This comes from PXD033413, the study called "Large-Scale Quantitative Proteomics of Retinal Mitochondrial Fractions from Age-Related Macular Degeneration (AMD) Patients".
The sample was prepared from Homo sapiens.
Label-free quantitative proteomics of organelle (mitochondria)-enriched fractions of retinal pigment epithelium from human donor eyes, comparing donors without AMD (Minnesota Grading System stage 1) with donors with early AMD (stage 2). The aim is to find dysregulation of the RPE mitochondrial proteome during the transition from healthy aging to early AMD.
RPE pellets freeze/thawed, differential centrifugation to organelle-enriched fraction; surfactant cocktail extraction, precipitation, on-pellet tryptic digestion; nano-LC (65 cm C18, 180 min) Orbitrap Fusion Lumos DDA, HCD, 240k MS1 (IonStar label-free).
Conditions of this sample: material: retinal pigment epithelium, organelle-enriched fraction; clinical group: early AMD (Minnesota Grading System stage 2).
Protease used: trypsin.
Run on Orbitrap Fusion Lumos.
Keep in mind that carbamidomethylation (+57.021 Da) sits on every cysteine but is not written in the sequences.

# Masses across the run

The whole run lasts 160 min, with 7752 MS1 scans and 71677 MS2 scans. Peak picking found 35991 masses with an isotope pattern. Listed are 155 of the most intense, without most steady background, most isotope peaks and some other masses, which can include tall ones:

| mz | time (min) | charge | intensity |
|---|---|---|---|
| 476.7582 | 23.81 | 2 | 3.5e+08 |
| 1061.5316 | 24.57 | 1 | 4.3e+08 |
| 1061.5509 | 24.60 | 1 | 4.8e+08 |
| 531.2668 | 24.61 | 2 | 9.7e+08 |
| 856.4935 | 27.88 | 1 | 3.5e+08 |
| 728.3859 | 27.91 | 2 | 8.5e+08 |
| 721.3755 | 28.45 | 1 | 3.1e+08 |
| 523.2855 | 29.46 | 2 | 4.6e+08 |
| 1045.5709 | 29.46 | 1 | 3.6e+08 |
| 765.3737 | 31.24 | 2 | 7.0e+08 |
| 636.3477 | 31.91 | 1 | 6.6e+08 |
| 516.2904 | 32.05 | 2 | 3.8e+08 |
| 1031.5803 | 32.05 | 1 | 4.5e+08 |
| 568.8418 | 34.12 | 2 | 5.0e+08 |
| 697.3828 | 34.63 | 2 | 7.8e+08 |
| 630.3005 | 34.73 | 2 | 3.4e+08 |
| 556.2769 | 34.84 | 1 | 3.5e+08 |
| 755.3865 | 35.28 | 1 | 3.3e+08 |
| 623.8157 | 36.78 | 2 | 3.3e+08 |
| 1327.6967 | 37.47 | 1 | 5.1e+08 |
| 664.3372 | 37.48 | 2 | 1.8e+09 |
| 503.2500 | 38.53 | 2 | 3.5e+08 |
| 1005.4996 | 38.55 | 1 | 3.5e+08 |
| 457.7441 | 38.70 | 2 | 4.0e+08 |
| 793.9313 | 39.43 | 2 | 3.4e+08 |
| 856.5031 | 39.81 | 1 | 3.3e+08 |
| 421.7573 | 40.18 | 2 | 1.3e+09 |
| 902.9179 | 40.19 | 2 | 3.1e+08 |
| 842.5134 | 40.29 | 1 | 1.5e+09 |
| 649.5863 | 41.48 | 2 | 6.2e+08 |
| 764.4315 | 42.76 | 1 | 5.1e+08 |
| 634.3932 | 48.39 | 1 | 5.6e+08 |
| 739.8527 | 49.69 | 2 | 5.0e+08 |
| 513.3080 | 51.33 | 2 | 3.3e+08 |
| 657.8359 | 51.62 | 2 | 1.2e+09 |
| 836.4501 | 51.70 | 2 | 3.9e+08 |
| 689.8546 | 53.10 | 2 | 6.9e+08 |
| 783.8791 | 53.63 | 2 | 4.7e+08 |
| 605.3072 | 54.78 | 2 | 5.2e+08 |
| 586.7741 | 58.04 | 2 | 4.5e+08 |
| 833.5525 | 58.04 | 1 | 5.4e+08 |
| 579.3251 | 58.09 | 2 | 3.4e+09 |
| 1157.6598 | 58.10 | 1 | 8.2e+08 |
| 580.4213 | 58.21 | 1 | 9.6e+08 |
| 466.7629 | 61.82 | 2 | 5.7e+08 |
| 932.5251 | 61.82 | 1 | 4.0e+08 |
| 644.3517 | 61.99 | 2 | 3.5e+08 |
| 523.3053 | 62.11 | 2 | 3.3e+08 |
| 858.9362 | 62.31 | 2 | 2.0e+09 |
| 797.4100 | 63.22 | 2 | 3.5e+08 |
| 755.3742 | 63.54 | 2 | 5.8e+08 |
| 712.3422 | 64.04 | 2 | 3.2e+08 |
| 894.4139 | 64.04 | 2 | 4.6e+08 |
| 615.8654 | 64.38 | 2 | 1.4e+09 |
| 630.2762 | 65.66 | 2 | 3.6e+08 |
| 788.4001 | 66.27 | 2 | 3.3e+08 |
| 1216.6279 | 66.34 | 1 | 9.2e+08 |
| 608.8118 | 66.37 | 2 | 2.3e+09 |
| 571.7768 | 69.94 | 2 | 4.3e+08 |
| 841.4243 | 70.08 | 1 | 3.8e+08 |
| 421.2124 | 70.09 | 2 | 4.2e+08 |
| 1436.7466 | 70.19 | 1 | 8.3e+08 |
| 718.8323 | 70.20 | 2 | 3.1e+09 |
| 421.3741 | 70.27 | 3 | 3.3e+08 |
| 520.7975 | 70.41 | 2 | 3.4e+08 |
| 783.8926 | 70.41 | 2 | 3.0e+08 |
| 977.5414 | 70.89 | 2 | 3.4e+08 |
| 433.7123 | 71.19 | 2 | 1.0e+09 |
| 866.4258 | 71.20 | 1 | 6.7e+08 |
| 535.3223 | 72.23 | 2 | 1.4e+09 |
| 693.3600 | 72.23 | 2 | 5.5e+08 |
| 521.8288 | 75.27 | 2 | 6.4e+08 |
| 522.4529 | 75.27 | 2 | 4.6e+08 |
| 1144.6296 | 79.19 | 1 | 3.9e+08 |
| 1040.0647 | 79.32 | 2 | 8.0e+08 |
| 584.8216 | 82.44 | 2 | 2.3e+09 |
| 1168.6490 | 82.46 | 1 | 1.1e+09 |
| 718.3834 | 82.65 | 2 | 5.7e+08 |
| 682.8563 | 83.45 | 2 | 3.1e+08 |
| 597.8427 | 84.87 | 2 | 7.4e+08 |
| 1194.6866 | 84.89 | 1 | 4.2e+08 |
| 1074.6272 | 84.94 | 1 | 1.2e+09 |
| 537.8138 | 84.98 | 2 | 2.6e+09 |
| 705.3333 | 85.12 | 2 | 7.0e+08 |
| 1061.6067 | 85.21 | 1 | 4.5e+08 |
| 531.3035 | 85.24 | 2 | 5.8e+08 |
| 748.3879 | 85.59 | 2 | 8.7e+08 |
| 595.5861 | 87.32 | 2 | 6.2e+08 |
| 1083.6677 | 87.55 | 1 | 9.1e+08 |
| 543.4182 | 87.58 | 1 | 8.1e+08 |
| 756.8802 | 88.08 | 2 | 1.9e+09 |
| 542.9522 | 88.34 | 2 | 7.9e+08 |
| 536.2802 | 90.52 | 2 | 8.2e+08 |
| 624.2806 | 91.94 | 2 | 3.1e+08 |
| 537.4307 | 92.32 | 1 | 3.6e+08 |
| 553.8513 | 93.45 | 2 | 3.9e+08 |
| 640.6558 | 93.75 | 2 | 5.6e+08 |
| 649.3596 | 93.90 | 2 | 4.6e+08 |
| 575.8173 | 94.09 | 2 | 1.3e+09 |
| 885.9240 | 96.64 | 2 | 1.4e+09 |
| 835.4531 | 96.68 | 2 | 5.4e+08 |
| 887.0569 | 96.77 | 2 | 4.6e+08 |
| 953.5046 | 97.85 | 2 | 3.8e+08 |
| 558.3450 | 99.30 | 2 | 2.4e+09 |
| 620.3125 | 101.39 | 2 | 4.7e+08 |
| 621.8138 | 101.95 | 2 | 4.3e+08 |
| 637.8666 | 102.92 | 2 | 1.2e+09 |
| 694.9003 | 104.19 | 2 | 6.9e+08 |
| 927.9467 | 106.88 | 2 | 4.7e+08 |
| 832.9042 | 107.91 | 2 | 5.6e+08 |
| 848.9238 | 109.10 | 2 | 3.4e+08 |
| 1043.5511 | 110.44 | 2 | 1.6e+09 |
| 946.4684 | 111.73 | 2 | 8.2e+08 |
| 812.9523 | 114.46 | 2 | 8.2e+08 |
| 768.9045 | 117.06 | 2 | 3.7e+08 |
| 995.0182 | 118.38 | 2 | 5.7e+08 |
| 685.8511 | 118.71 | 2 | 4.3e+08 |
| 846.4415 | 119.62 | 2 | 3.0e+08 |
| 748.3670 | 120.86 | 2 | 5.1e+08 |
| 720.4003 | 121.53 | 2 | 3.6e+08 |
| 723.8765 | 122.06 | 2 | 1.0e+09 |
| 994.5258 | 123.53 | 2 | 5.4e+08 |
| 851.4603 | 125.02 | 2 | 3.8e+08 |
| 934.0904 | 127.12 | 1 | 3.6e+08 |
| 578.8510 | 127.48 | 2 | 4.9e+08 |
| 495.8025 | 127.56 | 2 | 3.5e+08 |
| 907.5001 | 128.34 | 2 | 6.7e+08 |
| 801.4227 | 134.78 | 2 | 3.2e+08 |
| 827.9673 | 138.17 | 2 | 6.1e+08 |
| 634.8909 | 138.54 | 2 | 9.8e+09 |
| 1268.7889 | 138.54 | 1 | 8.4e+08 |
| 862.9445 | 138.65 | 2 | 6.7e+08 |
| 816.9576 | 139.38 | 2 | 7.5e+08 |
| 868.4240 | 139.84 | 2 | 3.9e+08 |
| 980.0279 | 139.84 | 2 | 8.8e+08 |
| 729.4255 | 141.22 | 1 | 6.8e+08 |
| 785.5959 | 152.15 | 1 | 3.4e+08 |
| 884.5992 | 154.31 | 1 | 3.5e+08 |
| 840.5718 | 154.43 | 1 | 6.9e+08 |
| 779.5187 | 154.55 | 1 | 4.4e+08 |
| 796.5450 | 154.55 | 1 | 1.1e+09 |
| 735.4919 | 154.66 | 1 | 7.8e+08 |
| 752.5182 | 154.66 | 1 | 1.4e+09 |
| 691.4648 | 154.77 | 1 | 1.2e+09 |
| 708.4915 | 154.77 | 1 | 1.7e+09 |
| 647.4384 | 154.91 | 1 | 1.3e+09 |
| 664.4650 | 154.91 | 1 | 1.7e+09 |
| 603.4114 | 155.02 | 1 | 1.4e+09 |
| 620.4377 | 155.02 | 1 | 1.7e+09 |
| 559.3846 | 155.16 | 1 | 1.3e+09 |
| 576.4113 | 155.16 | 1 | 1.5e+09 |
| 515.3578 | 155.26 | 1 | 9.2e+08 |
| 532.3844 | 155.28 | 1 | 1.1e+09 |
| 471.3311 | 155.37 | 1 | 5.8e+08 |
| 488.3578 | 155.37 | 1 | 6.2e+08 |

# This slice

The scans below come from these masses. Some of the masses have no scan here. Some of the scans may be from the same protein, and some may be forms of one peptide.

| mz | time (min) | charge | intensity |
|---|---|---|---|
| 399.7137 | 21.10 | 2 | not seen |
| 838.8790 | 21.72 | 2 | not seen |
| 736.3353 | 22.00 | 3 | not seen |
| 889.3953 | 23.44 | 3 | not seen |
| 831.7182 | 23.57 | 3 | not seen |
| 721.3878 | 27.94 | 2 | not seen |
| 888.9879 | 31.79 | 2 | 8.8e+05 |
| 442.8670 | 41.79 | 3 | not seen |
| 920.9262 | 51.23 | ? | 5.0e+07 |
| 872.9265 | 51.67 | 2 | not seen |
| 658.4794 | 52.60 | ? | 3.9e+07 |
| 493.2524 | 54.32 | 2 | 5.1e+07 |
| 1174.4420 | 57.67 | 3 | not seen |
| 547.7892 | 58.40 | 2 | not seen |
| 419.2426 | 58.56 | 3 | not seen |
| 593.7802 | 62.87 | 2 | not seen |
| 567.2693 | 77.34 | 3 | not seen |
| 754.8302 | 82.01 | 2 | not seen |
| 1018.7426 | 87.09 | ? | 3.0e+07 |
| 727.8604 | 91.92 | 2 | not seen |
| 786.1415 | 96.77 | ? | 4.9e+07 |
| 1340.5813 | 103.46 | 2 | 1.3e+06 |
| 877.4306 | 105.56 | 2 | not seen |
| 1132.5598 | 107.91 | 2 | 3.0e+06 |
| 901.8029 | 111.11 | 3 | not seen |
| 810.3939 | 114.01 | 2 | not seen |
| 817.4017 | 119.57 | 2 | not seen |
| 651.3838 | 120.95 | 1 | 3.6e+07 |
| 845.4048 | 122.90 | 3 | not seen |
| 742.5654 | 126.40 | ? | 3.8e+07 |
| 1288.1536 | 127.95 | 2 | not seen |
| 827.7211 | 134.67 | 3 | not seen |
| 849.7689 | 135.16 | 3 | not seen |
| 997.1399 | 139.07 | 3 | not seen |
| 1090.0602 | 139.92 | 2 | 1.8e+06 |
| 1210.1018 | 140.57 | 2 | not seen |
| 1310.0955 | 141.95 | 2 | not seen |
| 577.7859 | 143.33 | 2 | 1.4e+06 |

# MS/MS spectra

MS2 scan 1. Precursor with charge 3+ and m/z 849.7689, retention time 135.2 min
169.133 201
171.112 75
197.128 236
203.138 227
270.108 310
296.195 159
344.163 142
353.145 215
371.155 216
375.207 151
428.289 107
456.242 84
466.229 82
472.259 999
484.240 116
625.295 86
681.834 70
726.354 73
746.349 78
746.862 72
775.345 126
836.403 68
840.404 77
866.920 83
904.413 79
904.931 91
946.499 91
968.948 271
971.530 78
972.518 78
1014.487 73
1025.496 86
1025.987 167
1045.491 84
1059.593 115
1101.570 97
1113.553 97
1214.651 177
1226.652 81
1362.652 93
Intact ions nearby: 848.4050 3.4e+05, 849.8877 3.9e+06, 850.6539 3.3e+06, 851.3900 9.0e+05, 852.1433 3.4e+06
Sequences that fit:
#1 KTFSHELSDFGLESTAGEIPVVAI [probable]
Peak annotations: 203.138 y2 | 1045.491 b9 | 625.295 b11++ | 1362.652 b12 | 681.834 b12++ | 746.349 b13++ | 840.404 b15++ | 904.413 b17++ | 968.948 b18++ | 1025.496 b19++ | 866.920 b16-H2O++ | 296.195 int. PVV

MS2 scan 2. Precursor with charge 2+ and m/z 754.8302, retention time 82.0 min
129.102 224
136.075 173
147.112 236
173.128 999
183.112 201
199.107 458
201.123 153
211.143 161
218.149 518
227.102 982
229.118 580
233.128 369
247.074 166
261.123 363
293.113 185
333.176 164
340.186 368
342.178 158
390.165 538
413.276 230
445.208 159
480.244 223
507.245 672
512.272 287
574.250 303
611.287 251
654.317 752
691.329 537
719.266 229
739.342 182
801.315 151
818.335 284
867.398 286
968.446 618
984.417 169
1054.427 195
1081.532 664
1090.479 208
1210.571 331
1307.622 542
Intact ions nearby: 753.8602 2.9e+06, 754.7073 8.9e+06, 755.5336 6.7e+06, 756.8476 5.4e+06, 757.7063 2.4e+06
Sequences that fit:
#1 MDATANDVPSPYEV [probable]
Peak annotations: 507.245 y4 | 691.329 y6 | 247.074 b2 | 719.266 b7 | 818.335 b8 | 229.118 y2-H2O | 801.315 b8-NH3 | 984.417 b10-H2O | 390.165 int. PYE | 445.208 int. PSPY | 574.250 int. PSPYE | 136.075 imm. Y

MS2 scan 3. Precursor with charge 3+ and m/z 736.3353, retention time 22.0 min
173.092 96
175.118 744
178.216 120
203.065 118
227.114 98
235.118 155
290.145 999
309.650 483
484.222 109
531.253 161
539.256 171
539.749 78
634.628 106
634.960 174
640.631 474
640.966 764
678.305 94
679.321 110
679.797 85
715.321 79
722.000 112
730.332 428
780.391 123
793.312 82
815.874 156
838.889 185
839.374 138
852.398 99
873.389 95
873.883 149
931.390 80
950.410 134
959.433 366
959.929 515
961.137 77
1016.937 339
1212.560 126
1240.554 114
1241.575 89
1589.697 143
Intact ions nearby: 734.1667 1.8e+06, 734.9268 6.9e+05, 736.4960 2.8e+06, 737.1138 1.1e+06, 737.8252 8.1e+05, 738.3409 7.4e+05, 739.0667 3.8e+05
Sequences that fit:
#1 TADSRPHSPQYPHDGRDDR [probable]
Peak annotations: 175.118 y1 | 290.145 y2 | 309.650 y5++ | 484.222 y8++ | 678.305 y11++ | 838.889 y14++ | 640.631 y16+++ | 173.092 b2 | 531.253 b5 | 852.398 b8 | 539.256 b10++ | 1240.554 b11 | 1589.697 b14 | 959.433 b17++ | 1016.937 b18++ | 715.321 y6-H2O | 950.410 y8-NH3 | 730.332 parent-H2O+++ | 203.065 int. DS | 235.118 int. PH | 640.966 y16+++ 13C | 959.929 b17++ 13C

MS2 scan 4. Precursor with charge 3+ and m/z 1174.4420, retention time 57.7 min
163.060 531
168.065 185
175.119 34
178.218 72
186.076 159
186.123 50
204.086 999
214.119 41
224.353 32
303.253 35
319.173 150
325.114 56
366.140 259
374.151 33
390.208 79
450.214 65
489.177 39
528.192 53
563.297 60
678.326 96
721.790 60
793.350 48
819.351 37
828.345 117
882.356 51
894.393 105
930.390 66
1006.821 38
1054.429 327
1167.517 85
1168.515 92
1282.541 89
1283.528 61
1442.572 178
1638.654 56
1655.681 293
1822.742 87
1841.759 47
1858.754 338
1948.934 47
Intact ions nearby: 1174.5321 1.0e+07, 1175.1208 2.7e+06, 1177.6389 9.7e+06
Sequences that fit:
#1 N[Glycan:HexNAc2Hex9]VCDICTDDLMGSR with an M+1 precursor [probable]
Peak annotations: 175.119 y1 | 319.173 y3 | 450.214 y4 | 563.297 y5 | 678.326 y6 | 793.350 y7 | 894.393 y8 | 1054.429 y9 | 1167.517 y10 | 1282.541 y11 | 1442.572 y12 | 721.790 y12++ | 214.119 b2 | 374.151 b3 | 489.177 b4 | 186.123 a2 | 168.065 HexNAc-2H2O oxonium | 186.076 HexNAc-H2O oxonium | 204.086 HexNAc oxonium | 366.140 HexHexNAc oxonium | 528.192 Hex2HexNAc oxonium | 828.345 Y0++ | 1655.681 Y0 | 1858.754 Y1 | 1168.515 y10 13C

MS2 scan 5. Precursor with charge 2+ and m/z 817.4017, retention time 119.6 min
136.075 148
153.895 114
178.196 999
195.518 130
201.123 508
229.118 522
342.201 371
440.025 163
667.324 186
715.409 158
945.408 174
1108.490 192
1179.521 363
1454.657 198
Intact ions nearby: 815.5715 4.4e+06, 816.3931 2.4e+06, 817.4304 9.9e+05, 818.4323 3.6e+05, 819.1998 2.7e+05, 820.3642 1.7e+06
Sequences that fit: unidentified

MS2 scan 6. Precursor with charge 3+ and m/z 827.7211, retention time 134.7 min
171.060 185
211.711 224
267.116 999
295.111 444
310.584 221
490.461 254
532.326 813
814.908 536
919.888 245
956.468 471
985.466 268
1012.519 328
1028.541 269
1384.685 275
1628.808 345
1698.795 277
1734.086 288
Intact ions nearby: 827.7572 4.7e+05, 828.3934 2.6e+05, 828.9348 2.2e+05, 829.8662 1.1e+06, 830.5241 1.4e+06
Sequences that fit:
#1 MYFQPGEPFGSVEDDHIPFLR [probable]
Peak annotations: 532.326 y4 | 1012.519 y8 | 1384.685 y12 | 1628.808 y14 | 814.908 y14++ | 956.468 y17++ | 295.111 b2 | 267.116 a2

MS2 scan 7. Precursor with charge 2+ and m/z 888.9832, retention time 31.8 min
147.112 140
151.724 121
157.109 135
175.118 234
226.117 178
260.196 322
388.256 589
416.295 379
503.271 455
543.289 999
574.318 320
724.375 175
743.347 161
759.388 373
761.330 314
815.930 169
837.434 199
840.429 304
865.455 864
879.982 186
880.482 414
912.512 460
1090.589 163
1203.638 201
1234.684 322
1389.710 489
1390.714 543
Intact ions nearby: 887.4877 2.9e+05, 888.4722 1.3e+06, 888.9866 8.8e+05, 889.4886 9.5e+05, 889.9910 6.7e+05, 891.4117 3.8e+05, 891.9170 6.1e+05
Sequences that fit:
#1 RKEEPPQPQLAN[Deamidated]GALK [probable]
Peak annotations: 147.112 y1 | 260.196 y2 | 388.256 y4 | 574.318 y6 | 912.512 y9 | 1234.684 y12 | 543.289 b4 | 865.455 b7 | 1203.638 b10 | 1389.710 b12 | 759.388 b14++ | 815.930 b15++ | 879.982 parent-H2O++ | 226.117 int. PQ | 1390.714 b12 13C

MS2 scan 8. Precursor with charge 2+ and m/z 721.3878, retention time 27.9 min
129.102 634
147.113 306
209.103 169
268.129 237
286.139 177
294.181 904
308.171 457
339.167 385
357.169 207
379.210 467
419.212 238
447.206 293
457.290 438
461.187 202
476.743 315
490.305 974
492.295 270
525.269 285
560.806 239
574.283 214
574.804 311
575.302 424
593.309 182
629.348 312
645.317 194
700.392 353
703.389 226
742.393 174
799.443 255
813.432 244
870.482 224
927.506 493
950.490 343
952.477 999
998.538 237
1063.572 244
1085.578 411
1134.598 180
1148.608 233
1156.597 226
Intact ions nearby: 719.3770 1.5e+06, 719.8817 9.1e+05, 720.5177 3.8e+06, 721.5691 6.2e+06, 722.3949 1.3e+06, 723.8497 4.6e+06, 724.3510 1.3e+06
Sequences that fit:
#1 IGHALHAHDPVFK [secure]
Peak annotations: 147.113 y1 | 294.181 y2 | 490.305 y4 | 742.393 y6 | 813.432 y7 | 950.490 y8 | 1063.572 y9 | 1134.598 y10 | 308.171 b3 | 379.210 b4 | 492.295 b5 | 629.348 b6 | 700.392 b7 | 952.477 b9 | 476.743 b9++ | 525.269 b10++ | 1148.608 b11 | 574.804 b11++ | 129.102 y1-H2O | 209.103 int. HA | 461.187 int. HAHD | 575.302 b11++ 13C

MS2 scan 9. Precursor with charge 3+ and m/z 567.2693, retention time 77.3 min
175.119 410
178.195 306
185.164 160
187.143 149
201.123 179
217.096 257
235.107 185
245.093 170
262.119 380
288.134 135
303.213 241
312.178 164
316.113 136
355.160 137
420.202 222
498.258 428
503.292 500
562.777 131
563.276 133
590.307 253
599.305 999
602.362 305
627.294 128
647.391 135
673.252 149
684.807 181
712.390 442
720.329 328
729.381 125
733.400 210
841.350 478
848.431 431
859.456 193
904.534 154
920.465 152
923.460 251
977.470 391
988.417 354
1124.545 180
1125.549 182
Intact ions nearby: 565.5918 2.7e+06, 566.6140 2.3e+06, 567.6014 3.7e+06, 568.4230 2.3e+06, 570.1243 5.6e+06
Sequences that fit:
#1 DFSHEGPAFLTWHR [secure]
Peak annotations: 175.119 y1 | 312.178 y2 | 498.258 y3 | 599.305 y4 | 712.390 y5 | 859.456 y6 | 673.252 b6 | 841.350 b8 | 988.417 b9 | 245.093 b2-H2O | 235.107 a2 | 355.160 int. EGPA

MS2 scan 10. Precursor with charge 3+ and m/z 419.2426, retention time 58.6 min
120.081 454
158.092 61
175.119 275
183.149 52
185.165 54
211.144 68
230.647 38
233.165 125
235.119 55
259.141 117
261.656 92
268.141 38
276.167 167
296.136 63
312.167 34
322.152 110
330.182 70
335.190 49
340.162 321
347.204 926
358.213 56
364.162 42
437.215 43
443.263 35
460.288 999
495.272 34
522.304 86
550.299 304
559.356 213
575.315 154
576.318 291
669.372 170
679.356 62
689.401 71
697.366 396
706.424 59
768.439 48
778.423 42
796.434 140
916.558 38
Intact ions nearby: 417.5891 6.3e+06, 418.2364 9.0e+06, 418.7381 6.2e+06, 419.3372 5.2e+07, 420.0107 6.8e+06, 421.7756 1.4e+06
Sequences that fit:
#1 TTHPLFVIATR [secure]
Peak annotations: 175.119 y1 | 276.167 y2 | 347.204 y3 | 460.288 y4 | 230.647 y4++ | 559.356 y5 | 706.424 y6 | 916.558 y8 | 340.162 b3 | 437.215 b4 | 550.299 b5 | 697.366 b6 | 796.434 b7 | 158.092 y1-NH3 | 259.141 y2-NH3 | 443.263 y4-NH3 | 689.401 y6-NH3 | 322.152 b3-H2O | 679.356 b6-H2O | 778.423 b7-H2O | 312.167 a3 | 522.304 a5 | 669.372 a6 | 768.439 a7 | 183.149 int. PL-CO | 211.144 int. PL | 235.119 int. HP | 358.213 int. PLF | 495.272 int. HPLF | 120.081 imm. F

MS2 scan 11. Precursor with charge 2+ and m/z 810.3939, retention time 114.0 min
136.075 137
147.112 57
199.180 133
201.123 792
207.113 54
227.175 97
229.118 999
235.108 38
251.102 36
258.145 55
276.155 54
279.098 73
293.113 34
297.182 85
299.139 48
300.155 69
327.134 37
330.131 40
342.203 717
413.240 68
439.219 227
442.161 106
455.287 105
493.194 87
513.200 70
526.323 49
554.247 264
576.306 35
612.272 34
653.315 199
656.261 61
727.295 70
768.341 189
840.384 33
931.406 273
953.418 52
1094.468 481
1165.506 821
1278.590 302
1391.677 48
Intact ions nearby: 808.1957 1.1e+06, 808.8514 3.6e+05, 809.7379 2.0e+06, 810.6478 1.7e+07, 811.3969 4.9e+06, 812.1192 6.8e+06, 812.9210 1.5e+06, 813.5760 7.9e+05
Sequences that fit:
#1 DLLIAYYDVDYEK [secure]
Peak annotations: 147.112 y1 | 276.155 y2 | 439.219 y3 | 554.247 y4 | 653.315 y5 | 768.341 y6 | 931.406 y7 | 1094.468 y8 | 1165.506 y9 | 1278.590 y10 | 1391.677 y11 | 229.118 b2 | 342.203 b3 | 455.287 b4 | 526.323 b5 | 258.145 y2-H2O | 201.123 a2 | 199.180 int. LL-CO | 207.113 int. AY-CO | 227.175 int. LL | 235.108 int. AY | 251.102 int. YD-CO | 279.098 int. YD | 293.113 int. YE | 299.139 int. YY-CO | 327.134 int. YY | 330.131 int. DVD | 442.161 int. YYD | 493.194 int. YDVD | 513.200 int. AYYD | 136.075 imm. Y

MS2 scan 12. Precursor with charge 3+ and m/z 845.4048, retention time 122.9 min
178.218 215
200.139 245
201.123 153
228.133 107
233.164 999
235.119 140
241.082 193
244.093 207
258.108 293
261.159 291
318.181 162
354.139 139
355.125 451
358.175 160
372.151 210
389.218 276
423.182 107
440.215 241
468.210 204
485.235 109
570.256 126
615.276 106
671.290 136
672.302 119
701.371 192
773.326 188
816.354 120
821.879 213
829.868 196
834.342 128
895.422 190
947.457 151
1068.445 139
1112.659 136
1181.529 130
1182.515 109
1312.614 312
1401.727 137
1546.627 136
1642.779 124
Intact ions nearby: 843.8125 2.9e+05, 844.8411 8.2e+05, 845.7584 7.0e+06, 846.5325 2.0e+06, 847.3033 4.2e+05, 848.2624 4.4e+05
Sequences that fit:
#1 FIQENIFGICPHMTEDNKDLI [probable]
Peak annotations: 947.457 y8 | 1312.614 y11 | 1642.779 y14 | 821.879 y14++ | 895.422 y15++ | 261.159 b2 | 389.218 b3 | 615.276 b5-NH3 | 233.164 a2 | 318.181 int. IFG | 354.139 int. QEN-H2O | 372.151 int. QEN | 485.235 int. IQEN

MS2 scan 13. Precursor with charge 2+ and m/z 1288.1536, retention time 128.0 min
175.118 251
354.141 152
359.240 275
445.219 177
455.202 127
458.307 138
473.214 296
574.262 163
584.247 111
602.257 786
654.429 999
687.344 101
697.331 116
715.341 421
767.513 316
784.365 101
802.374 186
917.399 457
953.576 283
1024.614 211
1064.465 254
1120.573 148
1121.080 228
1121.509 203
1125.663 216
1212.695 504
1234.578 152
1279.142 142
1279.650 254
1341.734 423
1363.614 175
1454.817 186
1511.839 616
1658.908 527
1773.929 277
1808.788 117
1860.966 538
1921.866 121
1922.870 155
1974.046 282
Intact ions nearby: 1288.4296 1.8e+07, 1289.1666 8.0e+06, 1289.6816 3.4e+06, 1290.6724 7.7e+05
Sequences that fit:
#1 TFSHELSDFGLESTAGEIPVVAIR [secure]
Peak annotations: 175.118 y1 | 359.240 y3 | 458.307 y4 | 654.429 y6 | 767.513 y7 | 953.576 y9 | 1024.614 y10 | 1125.663 y11 | 1212.695 y12 | 1341.734 y13 | 1454.817 y14 | 1511.839 y15 | 1658.908 y16 | 1773.929 y17 | 1860.966 y18 | 1974.046 y19 | 1120.573 y21++ | 473.214 b4 | 602.257 b5 | 715.341 b6 | 802.374 b7 | 917.399 b8 | 1064.465 b9 | 1234.578 b11 | 1363.614 b12 | 1808.788 b17 | 1921.866 b18 | 455.202 b4-H2O | 584.247 b5-H2O | 697.331 b6-H2O | 784.365 b7-H2O | 445.219 a4 | 574.262 a5 | 687.344 a6 | 1279.142 parent-H2O++ | 1279.650 parent-NH3++ | 354.141 int. SHE | 1121.080 y21++ 13C | 1922.870 b18 13C

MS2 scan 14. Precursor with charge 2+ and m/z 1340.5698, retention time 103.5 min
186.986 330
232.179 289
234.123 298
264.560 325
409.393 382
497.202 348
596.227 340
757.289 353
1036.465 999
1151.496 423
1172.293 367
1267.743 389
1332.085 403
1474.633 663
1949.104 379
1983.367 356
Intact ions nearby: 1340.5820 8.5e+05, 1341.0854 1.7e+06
Sequences that fit:
#1 EGDNVNYDWIHWDPEHSYEFK [uncertain]
Peak annotations: 1036.465 y8 | 1151.496 y9 | 1474.633 y11 | 497.202 b5-H2O | 1332.085 parent-NH3++

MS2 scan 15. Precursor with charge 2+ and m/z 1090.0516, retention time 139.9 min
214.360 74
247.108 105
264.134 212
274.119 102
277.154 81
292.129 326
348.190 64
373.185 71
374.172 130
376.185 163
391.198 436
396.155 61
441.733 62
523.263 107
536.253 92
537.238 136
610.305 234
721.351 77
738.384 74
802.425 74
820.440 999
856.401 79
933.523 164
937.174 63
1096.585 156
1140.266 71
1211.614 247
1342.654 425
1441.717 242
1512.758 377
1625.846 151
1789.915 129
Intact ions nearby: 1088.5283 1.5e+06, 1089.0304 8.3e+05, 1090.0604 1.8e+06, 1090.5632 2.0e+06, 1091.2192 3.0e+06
Sequences that fit:
#1 QYVYIAVMDYLPISSTSTK [secure]
Peak annotations: 610.305 y6 | 820.440 y8 | 933.523 y9 | 1096.585 y10 | 1211.614 y11 | 1342.654 y12 | 1441.717 y13 | 1512.758 y14 | 1625.846 y15 | 292.129 b2 | 391.198 b3 | 738.384 b6 | 802.425 y8-H2O | 274.119 b2-H2O | 373.185 b3-H2O | 374.172 b3-NH3 | 536.253 b4-H2O | 537.238 b4-NH3 | 721.351 b6-NH3 | 264.134 a2 | 277.154 int. YI | 348.190 int. YIA

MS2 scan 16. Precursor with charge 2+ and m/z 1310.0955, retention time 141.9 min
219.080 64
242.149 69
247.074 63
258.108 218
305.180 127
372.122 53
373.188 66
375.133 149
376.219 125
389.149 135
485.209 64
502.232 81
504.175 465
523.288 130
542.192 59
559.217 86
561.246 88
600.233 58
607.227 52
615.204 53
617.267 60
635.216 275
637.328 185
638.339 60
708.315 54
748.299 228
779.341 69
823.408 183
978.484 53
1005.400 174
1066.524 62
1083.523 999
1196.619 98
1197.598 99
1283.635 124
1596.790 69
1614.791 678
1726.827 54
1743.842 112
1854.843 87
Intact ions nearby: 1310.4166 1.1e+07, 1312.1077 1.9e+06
Sequences that fit:
#1 DMQEMLQEPSFSLPYWNFATGK [secure]
Peak annotations: 305.180 y3 | 376.219 y4 | 523.288 y5 | 637.328 y6 | 823.408 y7 | 1083.523 y9 | 1283.635 y11 | 1614.791 y14 | 1743.842 y15 | 247.074 b2 | 375.133 b3 | 504.175 b4 | 635.216 b5 | 748.299 b6 | 1005.400 b8 | 1596.790 y14-H2O | 219.080 a2 | 242.149 int. LQ | 258.108 int. QE | 373.188 int. MLQ | 389.149 int. MQE | 502.232 int. QEML | 561.246 int. PYWN | 708.315 int. PYWNF

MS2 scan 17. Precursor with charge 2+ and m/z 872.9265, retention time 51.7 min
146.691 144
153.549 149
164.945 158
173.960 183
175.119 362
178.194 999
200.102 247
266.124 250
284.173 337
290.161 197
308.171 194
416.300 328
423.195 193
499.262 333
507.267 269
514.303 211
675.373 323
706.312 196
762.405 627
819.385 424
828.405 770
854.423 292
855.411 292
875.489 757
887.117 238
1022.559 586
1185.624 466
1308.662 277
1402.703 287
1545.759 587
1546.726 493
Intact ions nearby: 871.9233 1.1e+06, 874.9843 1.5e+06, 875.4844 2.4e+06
Sequences that fit:
#1 AQGSTDYFLSSGDKIR [secure]
Peak annotations: 175.119 y1 | 416.300 y3 | 675.373 y6 | 762.405 y7 | 875.489 y8 | 1022.559 y9 | 1185.624 y10 | 1545.759 y14 | 200.102 b2 | 514.303 y4-NH3 | 828.405 y15-H2O++

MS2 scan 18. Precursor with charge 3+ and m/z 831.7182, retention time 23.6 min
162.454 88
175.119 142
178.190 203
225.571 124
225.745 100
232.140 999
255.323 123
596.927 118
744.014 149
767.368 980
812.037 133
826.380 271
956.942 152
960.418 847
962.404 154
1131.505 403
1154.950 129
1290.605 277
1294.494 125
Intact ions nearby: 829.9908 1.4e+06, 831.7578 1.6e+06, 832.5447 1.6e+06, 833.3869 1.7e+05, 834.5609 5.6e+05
Sequences that fit:
#1 GRCEAVTADSRPHSPQYPHDGR [uncertain]
Peak annotations: 175.119 y1 | 232.140 y2 | 1290.605 y11 | 767.368 y13++ | 960.418 b9 | 956.942 b17++ | 1131.505 b20++

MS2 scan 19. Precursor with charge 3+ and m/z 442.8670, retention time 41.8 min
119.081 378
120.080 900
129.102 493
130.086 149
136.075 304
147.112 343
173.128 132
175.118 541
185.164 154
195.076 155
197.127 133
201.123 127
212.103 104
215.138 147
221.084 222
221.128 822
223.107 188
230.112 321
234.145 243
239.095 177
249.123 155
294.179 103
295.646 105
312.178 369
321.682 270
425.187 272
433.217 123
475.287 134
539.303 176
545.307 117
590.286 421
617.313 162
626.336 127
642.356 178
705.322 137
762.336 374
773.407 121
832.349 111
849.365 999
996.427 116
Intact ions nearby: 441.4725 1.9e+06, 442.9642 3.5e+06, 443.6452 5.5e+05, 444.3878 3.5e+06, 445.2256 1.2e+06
Sequences that fit:
#1 TQTFSGDFMHR [secure]
Peak annotations: 175.118 y1 | 312.178 y2 | 590.286 y4 | 295.646 y4++ | 705.322 y5 | 762.336 y6 | 849.365 y7 | 425.187 y7++ | 996.427 y8 | 230.112 b2 | 832.349 y7-NH3 | 212.103 b2-H2O | 221.128 int. TF-CO | 249.123 int. TF | 120.080 imm. F

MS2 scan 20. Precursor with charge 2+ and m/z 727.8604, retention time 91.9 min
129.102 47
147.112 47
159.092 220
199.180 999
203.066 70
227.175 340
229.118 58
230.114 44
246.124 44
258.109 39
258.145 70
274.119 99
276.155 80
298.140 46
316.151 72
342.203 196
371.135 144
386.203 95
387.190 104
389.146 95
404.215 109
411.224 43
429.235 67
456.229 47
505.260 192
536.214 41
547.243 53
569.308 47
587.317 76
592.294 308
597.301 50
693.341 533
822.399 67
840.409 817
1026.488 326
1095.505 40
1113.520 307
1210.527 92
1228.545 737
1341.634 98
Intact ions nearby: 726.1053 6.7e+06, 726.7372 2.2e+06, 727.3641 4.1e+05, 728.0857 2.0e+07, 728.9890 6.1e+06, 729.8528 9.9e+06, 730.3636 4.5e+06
Sequences that fit:
#1 LLDSWFTSTQEK [secure]
Peak annotations: 147.112 y1 | 276.155 y2 | 404.215 y3 | 505.260 y4 | 592.294 y5 | 693.341 y6 | 840.409 y7 | 1026.488 y8 | 1113.520 y9 | 1228.545 y10 | 1341.634 y11 | 227.175 b2 | 342.203 b3 | 429.235 b4 | 129.102 y1-H2O | 258.145 y2-H2O | 386.203 y3-H2O | 387.190 y3-NH3 | 822.399 y7-H2O | 1095.505 y9-H2O | 1210.527 y10-H2O | 411.224 b4-H2O | 597.301 b5-H2O | 199.180 a2 | 203.066 int. DS | 229.118 int. LD | 230.114 int. TQ | 246.124 int. SW-CO | 258.109 int. QE | 274.119 int. SW | 298.140 int. LDS-H2O | 316.151 int. LDS | 371.135 int. DSW-H2O | 389.146 int. DSW | 536.214 int. DSWF | 159.092 imm. W

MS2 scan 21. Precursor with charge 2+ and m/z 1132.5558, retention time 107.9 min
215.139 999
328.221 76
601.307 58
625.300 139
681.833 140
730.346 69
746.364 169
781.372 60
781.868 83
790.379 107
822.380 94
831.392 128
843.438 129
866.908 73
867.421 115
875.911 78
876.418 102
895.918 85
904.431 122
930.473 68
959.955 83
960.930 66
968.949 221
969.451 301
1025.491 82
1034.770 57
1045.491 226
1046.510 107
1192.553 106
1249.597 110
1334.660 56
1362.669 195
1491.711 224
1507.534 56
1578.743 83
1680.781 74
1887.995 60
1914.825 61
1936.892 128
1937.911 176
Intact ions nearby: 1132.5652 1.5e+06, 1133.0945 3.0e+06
Compared with scan 1, this peptide measures about 283.19 Da lighter. The peaks in common include that scan's b9, b11++, b12, b12++, b13++, b17++, b18++ and b19++.
Sequences that fit:
#1 KTFSHELSDFGLESTAGEIPV [secure]
Peak annotations: 215.139 y2 | 328.221 y3 | 1334.660 y13 | 601.307 b5 | 730.346 b6 | 843.438 b7 | 930.473 b8 | 1045.491 b9 | 1192.553 b10 | 1249.597 b11 | 625.300 b11++ | 1362.669 b12 | 681.833 b12++ | 1491.711 b13 | 746.364 b13++ | 1578.743 b14 | 875.911 b16++ | 904.431 b17++ | 1936.892 b18 | 968.949 b18++ | 1025.491 b19++ | 781.372 b14-NH3++ | 831.392 b15-H2O++ | 866.908 b16-H2O++ | 867.421 b16-NH3++ | 895.918 b17-NH3++ | 959.955 b18-H2O++ | 781.868 b14-NH3++ 13C | 876.418 b16++ 13C | 969.451 b18++ 13C | 1937.911 b18 13C

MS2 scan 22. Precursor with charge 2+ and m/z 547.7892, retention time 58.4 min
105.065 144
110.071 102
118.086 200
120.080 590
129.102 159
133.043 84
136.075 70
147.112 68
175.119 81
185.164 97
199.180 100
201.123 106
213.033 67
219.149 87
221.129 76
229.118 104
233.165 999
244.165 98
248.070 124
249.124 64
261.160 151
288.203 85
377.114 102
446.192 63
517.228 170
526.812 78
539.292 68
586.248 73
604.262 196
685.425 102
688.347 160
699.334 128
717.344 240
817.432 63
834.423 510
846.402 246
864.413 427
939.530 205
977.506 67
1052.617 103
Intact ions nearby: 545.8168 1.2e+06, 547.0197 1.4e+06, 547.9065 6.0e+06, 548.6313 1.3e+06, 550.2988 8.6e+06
Sequences that fit:
#1 FISDKDASIV [uncertain]
Peak annotations: 118.086 y1 | 834.423 y8 | 261.160 b2 | 864.413 b8 | 977.506 b9 | 846.402 b8-H2O | 233.165 a2 | 201.123 int. IS | 446.192 int. SDKD | 120.080 imm. F

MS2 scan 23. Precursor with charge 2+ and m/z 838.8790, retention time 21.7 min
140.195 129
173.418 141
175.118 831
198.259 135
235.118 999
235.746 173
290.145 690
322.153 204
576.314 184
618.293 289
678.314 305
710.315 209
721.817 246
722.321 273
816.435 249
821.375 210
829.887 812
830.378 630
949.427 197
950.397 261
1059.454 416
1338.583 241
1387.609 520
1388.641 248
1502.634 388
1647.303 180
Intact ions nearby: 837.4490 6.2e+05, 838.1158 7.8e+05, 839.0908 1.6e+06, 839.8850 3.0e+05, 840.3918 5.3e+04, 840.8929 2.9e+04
Against scan 3, the neutral mass is about 530.24 Da lighter. Shared peaks include scan 3's y1 and y2. Moved by the same mass: scan 3's b8 to 322.153 (b3 here), b14 to 1059.454 (b9 here).
Sequences that fit:
#1 PHSPQYPHDGRDDR [probable]
Peak annotations: 175.118 y1 | 290.145 y2 | 618.293 y5 | 721.817 y12++ | 235.118 b2 | 322.153 b3 | 1059.454 b9 | 1387.609 b12 | 1502.634 b13 | 949.427 y8-H2O | 950.397 y8-NH3 | 1338.583 y11-NH3 | 722.321 y12++ 13C

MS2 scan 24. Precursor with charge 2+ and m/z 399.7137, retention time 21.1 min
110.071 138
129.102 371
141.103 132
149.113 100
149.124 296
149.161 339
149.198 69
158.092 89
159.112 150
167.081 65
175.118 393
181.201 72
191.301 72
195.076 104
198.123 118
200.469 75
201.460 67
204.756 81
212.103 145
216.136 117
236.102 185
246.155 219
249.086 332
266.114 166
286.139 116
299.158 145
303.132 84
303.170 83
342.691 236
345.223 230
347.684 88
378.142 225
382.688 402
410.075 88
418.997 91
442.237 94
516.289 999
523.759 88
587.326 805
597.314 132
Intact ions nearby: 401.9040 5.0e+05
Sequences that fit:
#1 NPAGNVAR [secure]
Peak annotations: 175.118 y1 | 246.155 y2 | 345.223 y3 | 516.289 y5 | 587.326 y6 | 342.691 y7++ | 212.103 b2 | 158.092 y1-NH3 | 442.237 y4-NH3 | 195.076 b2-NH3 | 266.114 b3-NH3

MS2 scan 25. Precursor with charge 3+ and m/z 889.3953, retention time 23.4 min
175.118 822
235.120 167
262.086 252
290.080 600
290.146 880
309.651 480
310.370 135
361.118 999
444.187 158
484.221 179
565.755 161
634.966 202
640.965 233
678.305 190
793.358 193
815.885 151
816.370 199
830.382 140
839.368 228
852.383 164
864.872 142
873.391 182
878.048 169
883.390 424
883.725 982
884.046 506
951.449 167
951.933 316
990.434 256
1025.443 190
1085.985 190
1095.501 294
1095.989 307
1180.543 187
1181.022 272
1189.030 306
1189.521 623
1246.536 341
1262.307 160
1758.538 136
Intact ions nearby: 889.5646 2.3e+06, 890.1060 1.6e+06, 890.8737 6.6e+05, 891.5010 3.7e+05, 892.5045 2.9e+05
Relative to scan 3, the neutral mass is about 459.18 Da heavier. Recurring here: that scan's y1, y2, y5++, y8++ and y11++. Shifted by that mass, divided by the ion's charge: that scan's b5 to 990.434 (b9 here), b17++ to 1189.030 (b21++ here), b18++ to 1246.536 (b22++ here).
Sequences that fit:
#1 CEAVTADSRPHSPQYPHDGRDDR [probable]
Peak annotations: 175.118 y1 | 290.146 y2 | 309.651 y5++ | 484.221 y8++ | 565.755 y9++ | 678.305 y11++ | 290.080 b2 | 361.118 b3 | 990.434 b9 | 1189.030 b21++ | 1246.536 b22++ | 951.449 y16-H2O++ | 951.933 y16-NH3++ | 1180.543 y21-NH3++ | 262.086 a2 | 883.390 parent-H2O+++ | 883.725 parent-NH3+++ | 235.120 int. PH | 444.187 int. DGRD

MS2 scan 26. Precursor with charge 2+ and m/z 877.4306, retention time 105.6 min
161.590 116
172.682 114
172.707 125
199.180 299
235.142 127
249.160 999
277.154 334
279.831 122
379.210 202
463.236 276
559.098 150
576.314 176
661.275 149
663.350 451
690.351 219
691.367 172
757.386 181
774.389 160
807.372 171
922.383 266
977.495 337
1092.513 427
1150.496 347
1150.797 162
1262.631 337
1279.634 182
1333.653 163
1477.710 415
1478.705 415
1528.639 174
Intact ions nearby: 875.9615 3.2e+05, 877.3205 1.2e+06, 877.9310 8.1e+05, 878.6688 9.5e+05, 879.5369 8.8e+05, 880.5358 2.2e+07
Sequences that fit:
#1 YIGSAGLDWQSLGQMK [secure]
Peak annotations: 463.236 y4 | 576.314 y5 | 663.350 y6 | 977.495 y8 | 1092.513 y9 | 1262.631 y11 | 1333.653 y12 | 1477.710 y14 | 277.154 b2 | 774.389 y7-NH3 | 249.160 a2 | 1478.705 y14 13C

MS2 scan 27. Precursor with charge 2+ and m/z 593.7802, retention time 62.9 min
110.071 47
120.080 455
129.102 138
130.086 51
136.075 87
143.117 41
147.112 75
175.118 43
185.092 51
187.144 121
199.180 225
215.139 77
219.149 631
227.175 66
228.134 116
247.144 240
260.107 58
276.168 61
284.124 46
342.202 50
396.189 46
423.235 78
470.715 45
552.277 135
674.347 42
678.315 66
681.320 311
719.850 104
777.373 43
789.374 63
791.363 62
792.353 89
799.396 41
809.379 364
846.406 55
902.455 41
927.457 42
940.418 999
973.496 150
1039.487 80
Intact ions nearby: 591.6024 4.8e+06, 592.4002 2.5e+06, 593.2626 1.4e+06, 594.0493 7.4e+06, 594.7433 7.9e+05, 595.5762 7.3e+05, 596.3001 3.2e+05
Sequences that fit:
#1 FVMQEEFSR[Methyl] [uncertain]
#2 FVMQEE[Methyl]FSR [outside chance]
Peak annotations for the first candidate: 276.168 y2 | 423.235 y3 | 552.277 y4 | 681.320 y5 | 809.379 y6 | 940.418 y7 | 470.715 y7++ | 1039.487 y8 | 247.144 b2 | 791.363 y6-H2O | 792.353 y6-NH3 | 396.189 y6-H2O++ | 219.149 a2 | 260.107 int. MQ | 120.080 imm. F

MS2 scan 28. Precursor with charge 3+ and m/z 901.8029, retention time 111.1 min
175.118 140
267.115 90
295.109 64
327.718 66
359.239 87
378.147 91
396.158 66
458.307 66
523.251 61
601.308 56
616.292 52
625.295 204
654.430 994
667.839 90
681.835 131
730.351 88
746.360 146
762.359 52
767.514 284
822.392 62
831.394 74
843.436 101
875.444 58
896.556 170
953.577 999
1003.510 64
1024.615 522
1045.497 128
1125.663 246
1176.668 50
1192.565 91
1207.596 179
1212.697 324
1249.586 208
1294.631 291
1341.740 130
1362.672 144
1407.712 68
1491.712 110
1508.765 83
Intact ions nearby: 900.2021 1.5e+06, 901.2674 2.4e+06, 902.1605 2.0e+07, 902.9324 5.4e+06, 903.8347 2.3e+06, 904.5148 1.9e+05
Against scan 13, the neutral mass is about 128.09 Da heavier. The peaks in common include that scan's y4, y6, y7, y9, y10, y11, y12 and y13. Shifted by that mass: that scan's b4 to 601.308 (b5 here), b5 to 730.351 (b6 here), b6 to 843.436 (b7 here), b8 to 1045.497 (b9 here), b9 to 1192.565 (b10 here).
Sequences that fit:
#1 KTFSHELSDFGLESTAGEIPVVAIR [secure]
Peak annotations: 175.118 y1 | 359.239 y3 | 458.307 y4 | 654.430 y6 | 327.718 y6++ | 767.514 y7 | 896.556 y8 | 953.577 y9 | 1024.615 y10 | 1125.663 y11 | 1212.697 y12 | 1341.740 y13 | 601.308 b5 | 730.351 b6 | 843.436 b7 | 1045.497 b9 | 523.251 b9++ | 1192.565 b10 | 1249.586 b11 | 625.295 b11++ | 1362.672 b12 | 681.835 b12++ | 1491.712 b13 | 746.360 b13++ | 616.292 b11-H2O++ | 831.394 b15-H2O++
Probably co-isolated: YMTISGFQIEETIDR (2+), giving 295.109 b2 | 396.158 b3 | 762.359 y6 | 875.444 y7 | 1003.510 y8 | 1207.596 y10 | 1294.631 y11 | 1407.712 y12 | 1508.765 y13

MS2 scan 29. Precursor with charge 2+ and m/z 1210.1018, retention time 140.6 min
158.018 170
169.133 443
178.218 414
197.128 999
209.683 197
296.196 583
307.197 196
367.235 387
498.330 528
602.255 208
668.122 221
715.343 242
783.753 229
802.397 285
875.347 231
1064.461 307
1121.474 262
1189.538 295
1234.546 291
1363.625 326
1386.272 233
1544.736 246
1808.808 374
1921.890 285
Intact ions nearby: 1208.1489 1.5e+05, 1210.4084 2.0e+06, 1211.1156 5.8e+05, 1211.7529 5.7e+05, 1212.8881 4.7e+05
Relative to scan 13, this peptide measures about 156.10 Da lighter. Recurring here: scan 13's b5, b6, b9, b12, b17 and b18. Moved by the same mass: that scan's y6 to 498.330 (y5 here).
Sequences that fit:
#1 TFSHELSDFGLESTAGEIPVVAI [probable]
Peak annotations: 498.330 y5 | 602.255 b5 | 715.343 b6 | 1064.461 b9 | 1121.474 b10 | 1363.625 b12 | 1808.808 b17 | 1921.890 b18 | 296.196 int. PVV | 367.235 int. PVVA

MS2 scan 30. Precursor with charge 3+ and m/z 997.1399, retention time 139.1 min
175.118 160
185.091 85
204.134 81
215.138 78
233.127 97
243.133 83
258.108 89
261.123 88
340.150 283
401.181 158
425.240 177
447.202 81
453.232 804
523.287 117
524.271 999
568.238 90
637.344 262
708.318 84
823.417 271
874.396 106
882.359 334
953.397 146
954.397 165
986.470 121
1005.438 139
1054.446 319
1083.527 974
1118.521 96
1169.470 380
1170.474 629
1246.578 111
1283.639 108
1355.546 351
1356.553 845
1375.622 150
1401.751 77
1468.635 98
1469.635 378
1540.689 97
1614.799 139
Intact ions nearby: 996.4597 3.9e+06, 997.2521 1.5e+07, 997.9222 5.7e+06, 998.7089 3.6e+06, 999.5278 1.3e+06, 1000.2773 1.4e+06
Against scan 16, the neutral mass is about 370.22 Da heavier. Recurring here: that scan's y5, y9, y11 and y14. Shifted by that mass: that scan's b4 to 874.396 (b7 here), b5 to 1005.438 (b8 here), b6 to 1118.521 (b9 here), b8 to 1375.622 (b11 here).
Sequences that fit:
#1 LEKDMQEMLQEPSFSLPYWNFATGK [secure]
Peak annotations: 204.134 y2 | 523.287 y5 | 986.470 y8 | 1083.527 y9 | 1283.639 y11 | 1614.799 y14 | 243.133 b2 | 874.396 b7 | 1005.438 b8 | 1118.521 b9 | 1246.578 b10 | 1375.622 b11 | 215.138 a2 | 447.202 int. PYW | 708.318 int. PYWNF

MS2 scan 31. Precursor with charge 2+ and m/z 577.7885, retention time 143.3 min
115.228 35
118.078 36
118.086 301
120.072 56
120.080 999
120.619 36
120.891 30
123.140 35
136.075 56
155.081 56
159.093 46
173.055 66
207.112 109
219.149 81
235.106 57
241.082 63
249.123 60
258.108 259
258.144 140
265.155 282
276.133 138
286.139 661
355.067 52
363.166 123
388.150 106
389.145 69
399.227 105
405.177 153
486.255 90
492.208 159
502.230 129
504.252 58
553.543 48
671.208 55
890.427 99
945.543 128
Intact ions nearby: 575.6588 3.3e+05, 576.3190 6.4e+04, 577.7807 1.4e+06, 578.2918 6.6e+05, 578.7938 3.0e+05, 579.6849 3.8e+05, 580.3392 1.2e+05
Sequences that fit:
#1 DGLISFQEFV [secure]
Peak annotations: 118.086 y1 | 265.155 y2 | 173.055 b2 | 286.139 b3 | 399.227 b4 | 486.255 b5 | 890.427 b8 | 258.144 a3 | 207.112 int. SF-CO | 235.106 int. SF | 258.108 int. QE | 276.133 int. FQ | 363.166 int. SFQ | 405.177 int. FQE | 492.208 int. SFQE | 120.080 imm. F

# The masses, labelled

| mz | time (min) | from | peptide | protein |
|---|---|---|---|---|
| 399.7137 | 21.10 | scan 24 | NPAGNVAR | TYRP1 |
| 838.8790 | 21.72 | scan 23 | PHSPQYPHDGRDDR | TYRP1 |
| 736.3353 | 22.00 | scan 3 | TADSRPHSPQYPHDGRDDR | TYRP1 |
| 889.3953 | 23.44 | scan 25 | CEAVTADSRPHSPQYPHDGRDDR | TYRP1 |
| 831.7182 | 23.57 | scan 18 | GRCEAVTADSRPHSPQYPHDGR (uncertain) | TYRP1, if the peptide is right |
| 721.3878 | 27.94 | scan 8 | IGHALHAHDPVFK | PHYHD1 |
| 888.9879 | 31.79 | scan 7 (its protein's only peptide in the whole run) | RKEEPPQPQLAN[Deamidated]GALK | RAB5IF (rests on one peptide) |
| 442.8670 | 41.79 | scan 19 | TQTFSGDFMHR | TMEM87A |
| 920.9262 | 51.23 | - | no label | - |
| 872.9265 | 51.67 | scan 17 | AQGSTDYFLSSGDKIR | PHYHD1 |
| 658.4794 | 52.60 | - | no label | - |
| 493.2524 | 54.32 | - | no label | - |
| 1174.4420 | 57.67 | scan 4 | N[Glycan:HexNAc2Hex9]VCDICTDDLMGSR with an M+1 precursor | TYRP1 |
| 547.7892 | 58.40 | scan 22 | FISDKDASIV (only a guess) | PDIA3, if the peptide is right |
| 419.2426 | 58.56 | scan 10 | TTHPLFVIATR | TYRP1 |
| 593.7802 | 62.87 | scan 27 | FVMQEEFSR[Methyl] (uncertain) | PDIA3, if the peptide is right |
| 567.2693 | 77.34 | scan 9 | DFSHEGPAFLTWHR | TYRP1 |
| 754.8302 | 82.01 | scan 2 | MDATANDVPSPYEV | PDIA3 |
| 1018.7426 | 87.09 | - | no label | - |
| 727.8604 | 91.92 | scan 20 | LLDSWFTSTQEK | JAGN1 |
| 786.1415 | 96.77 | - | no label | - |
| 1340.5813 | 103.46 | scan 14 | EGDNVNYDWIHWDPEHSYEFK (uncertain) | GBE1, if the peptide is right |
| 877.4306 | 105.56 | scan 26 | YIGSAGLDWQSLGQMK | PLD5 |
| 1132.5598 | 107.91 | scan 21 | KTFSHELSDFGLESTAGEIPV | PDIA3 |
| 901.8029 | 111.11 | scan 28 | KTFSHELSDFGLESTAGEIPVVAIR | PDIA3 |
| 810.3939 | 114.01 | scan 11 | DLLIAYYDVDYEK | PDIA3 |
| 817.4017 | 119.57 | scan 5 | no label | - |
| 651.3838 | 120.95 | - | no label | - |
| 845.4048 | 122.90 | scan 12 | FIQENIFGICPHMTEDNKDLI | PDIA3 |
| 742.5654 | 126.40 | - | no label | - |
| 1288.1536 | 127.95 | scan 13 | TFSHELSDFGLESTAGEIPVVAIR | PDIA3 |
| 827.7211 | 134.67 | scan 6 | MYFQPGEPFGSVEDDHIPFLR | QPCTL |
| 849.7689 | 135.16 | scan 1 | KTFSHELSDFGLESTAGEIPVVAI | PDIA3 |
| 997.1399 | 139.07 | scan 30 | LEKDMQEMLQEPSFSLPYWNFATGK | TYRP1 |
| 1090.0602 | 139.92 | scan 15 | QYVYIAVMDYLPISSTSTK | PLD5 |
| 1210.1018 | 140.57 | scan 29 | TFSHELSDFGLESTAGEIPVVAI | PDIA3 |
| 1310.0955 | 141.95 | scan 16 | DMQEMLQEPSFSLPYWNFATGK | TYRP1 |
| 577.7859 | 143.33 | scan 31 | DGLISFQEFV | SLC25A13 |

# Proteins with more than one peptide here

- Scans 1, 2, 11, 12, 13, 21, 28 and 29: 8 peptides of Protein disulfide-isomerase A3 (PDIA3, P30101). These scans cover residues 235-255, 259-271, 305-329 and 434-447 of its 505 residues. Scans 22 and 27 may belong here too.
- Scans 3, 4, 9, 10, 16, 23, 24, 25 and 30: 9 peptides of 5,6-dihydroxyindole-2-carboxylic acid oxidase (TYRP1, P17643). These scans cover residues 65-87, 154-164, 212-225, 231-269 and 314-321 of its 537 residues. Scan 18 may belong here too.
- Scans 8 and 17: 2 peptides of Phytanoyl-CoA dioxygenase domain-containing protein 1 (PHYHD1, Q5SRE7). These scans cover residues 63-78 and 103-115 of its 291 residues.
- Scans 15 and 26: 2 peptides of Inactive phospholipase D5 (PLD5, Q8N7P1). These scans cover residues 232-247 and 338-356 of its 536 residues.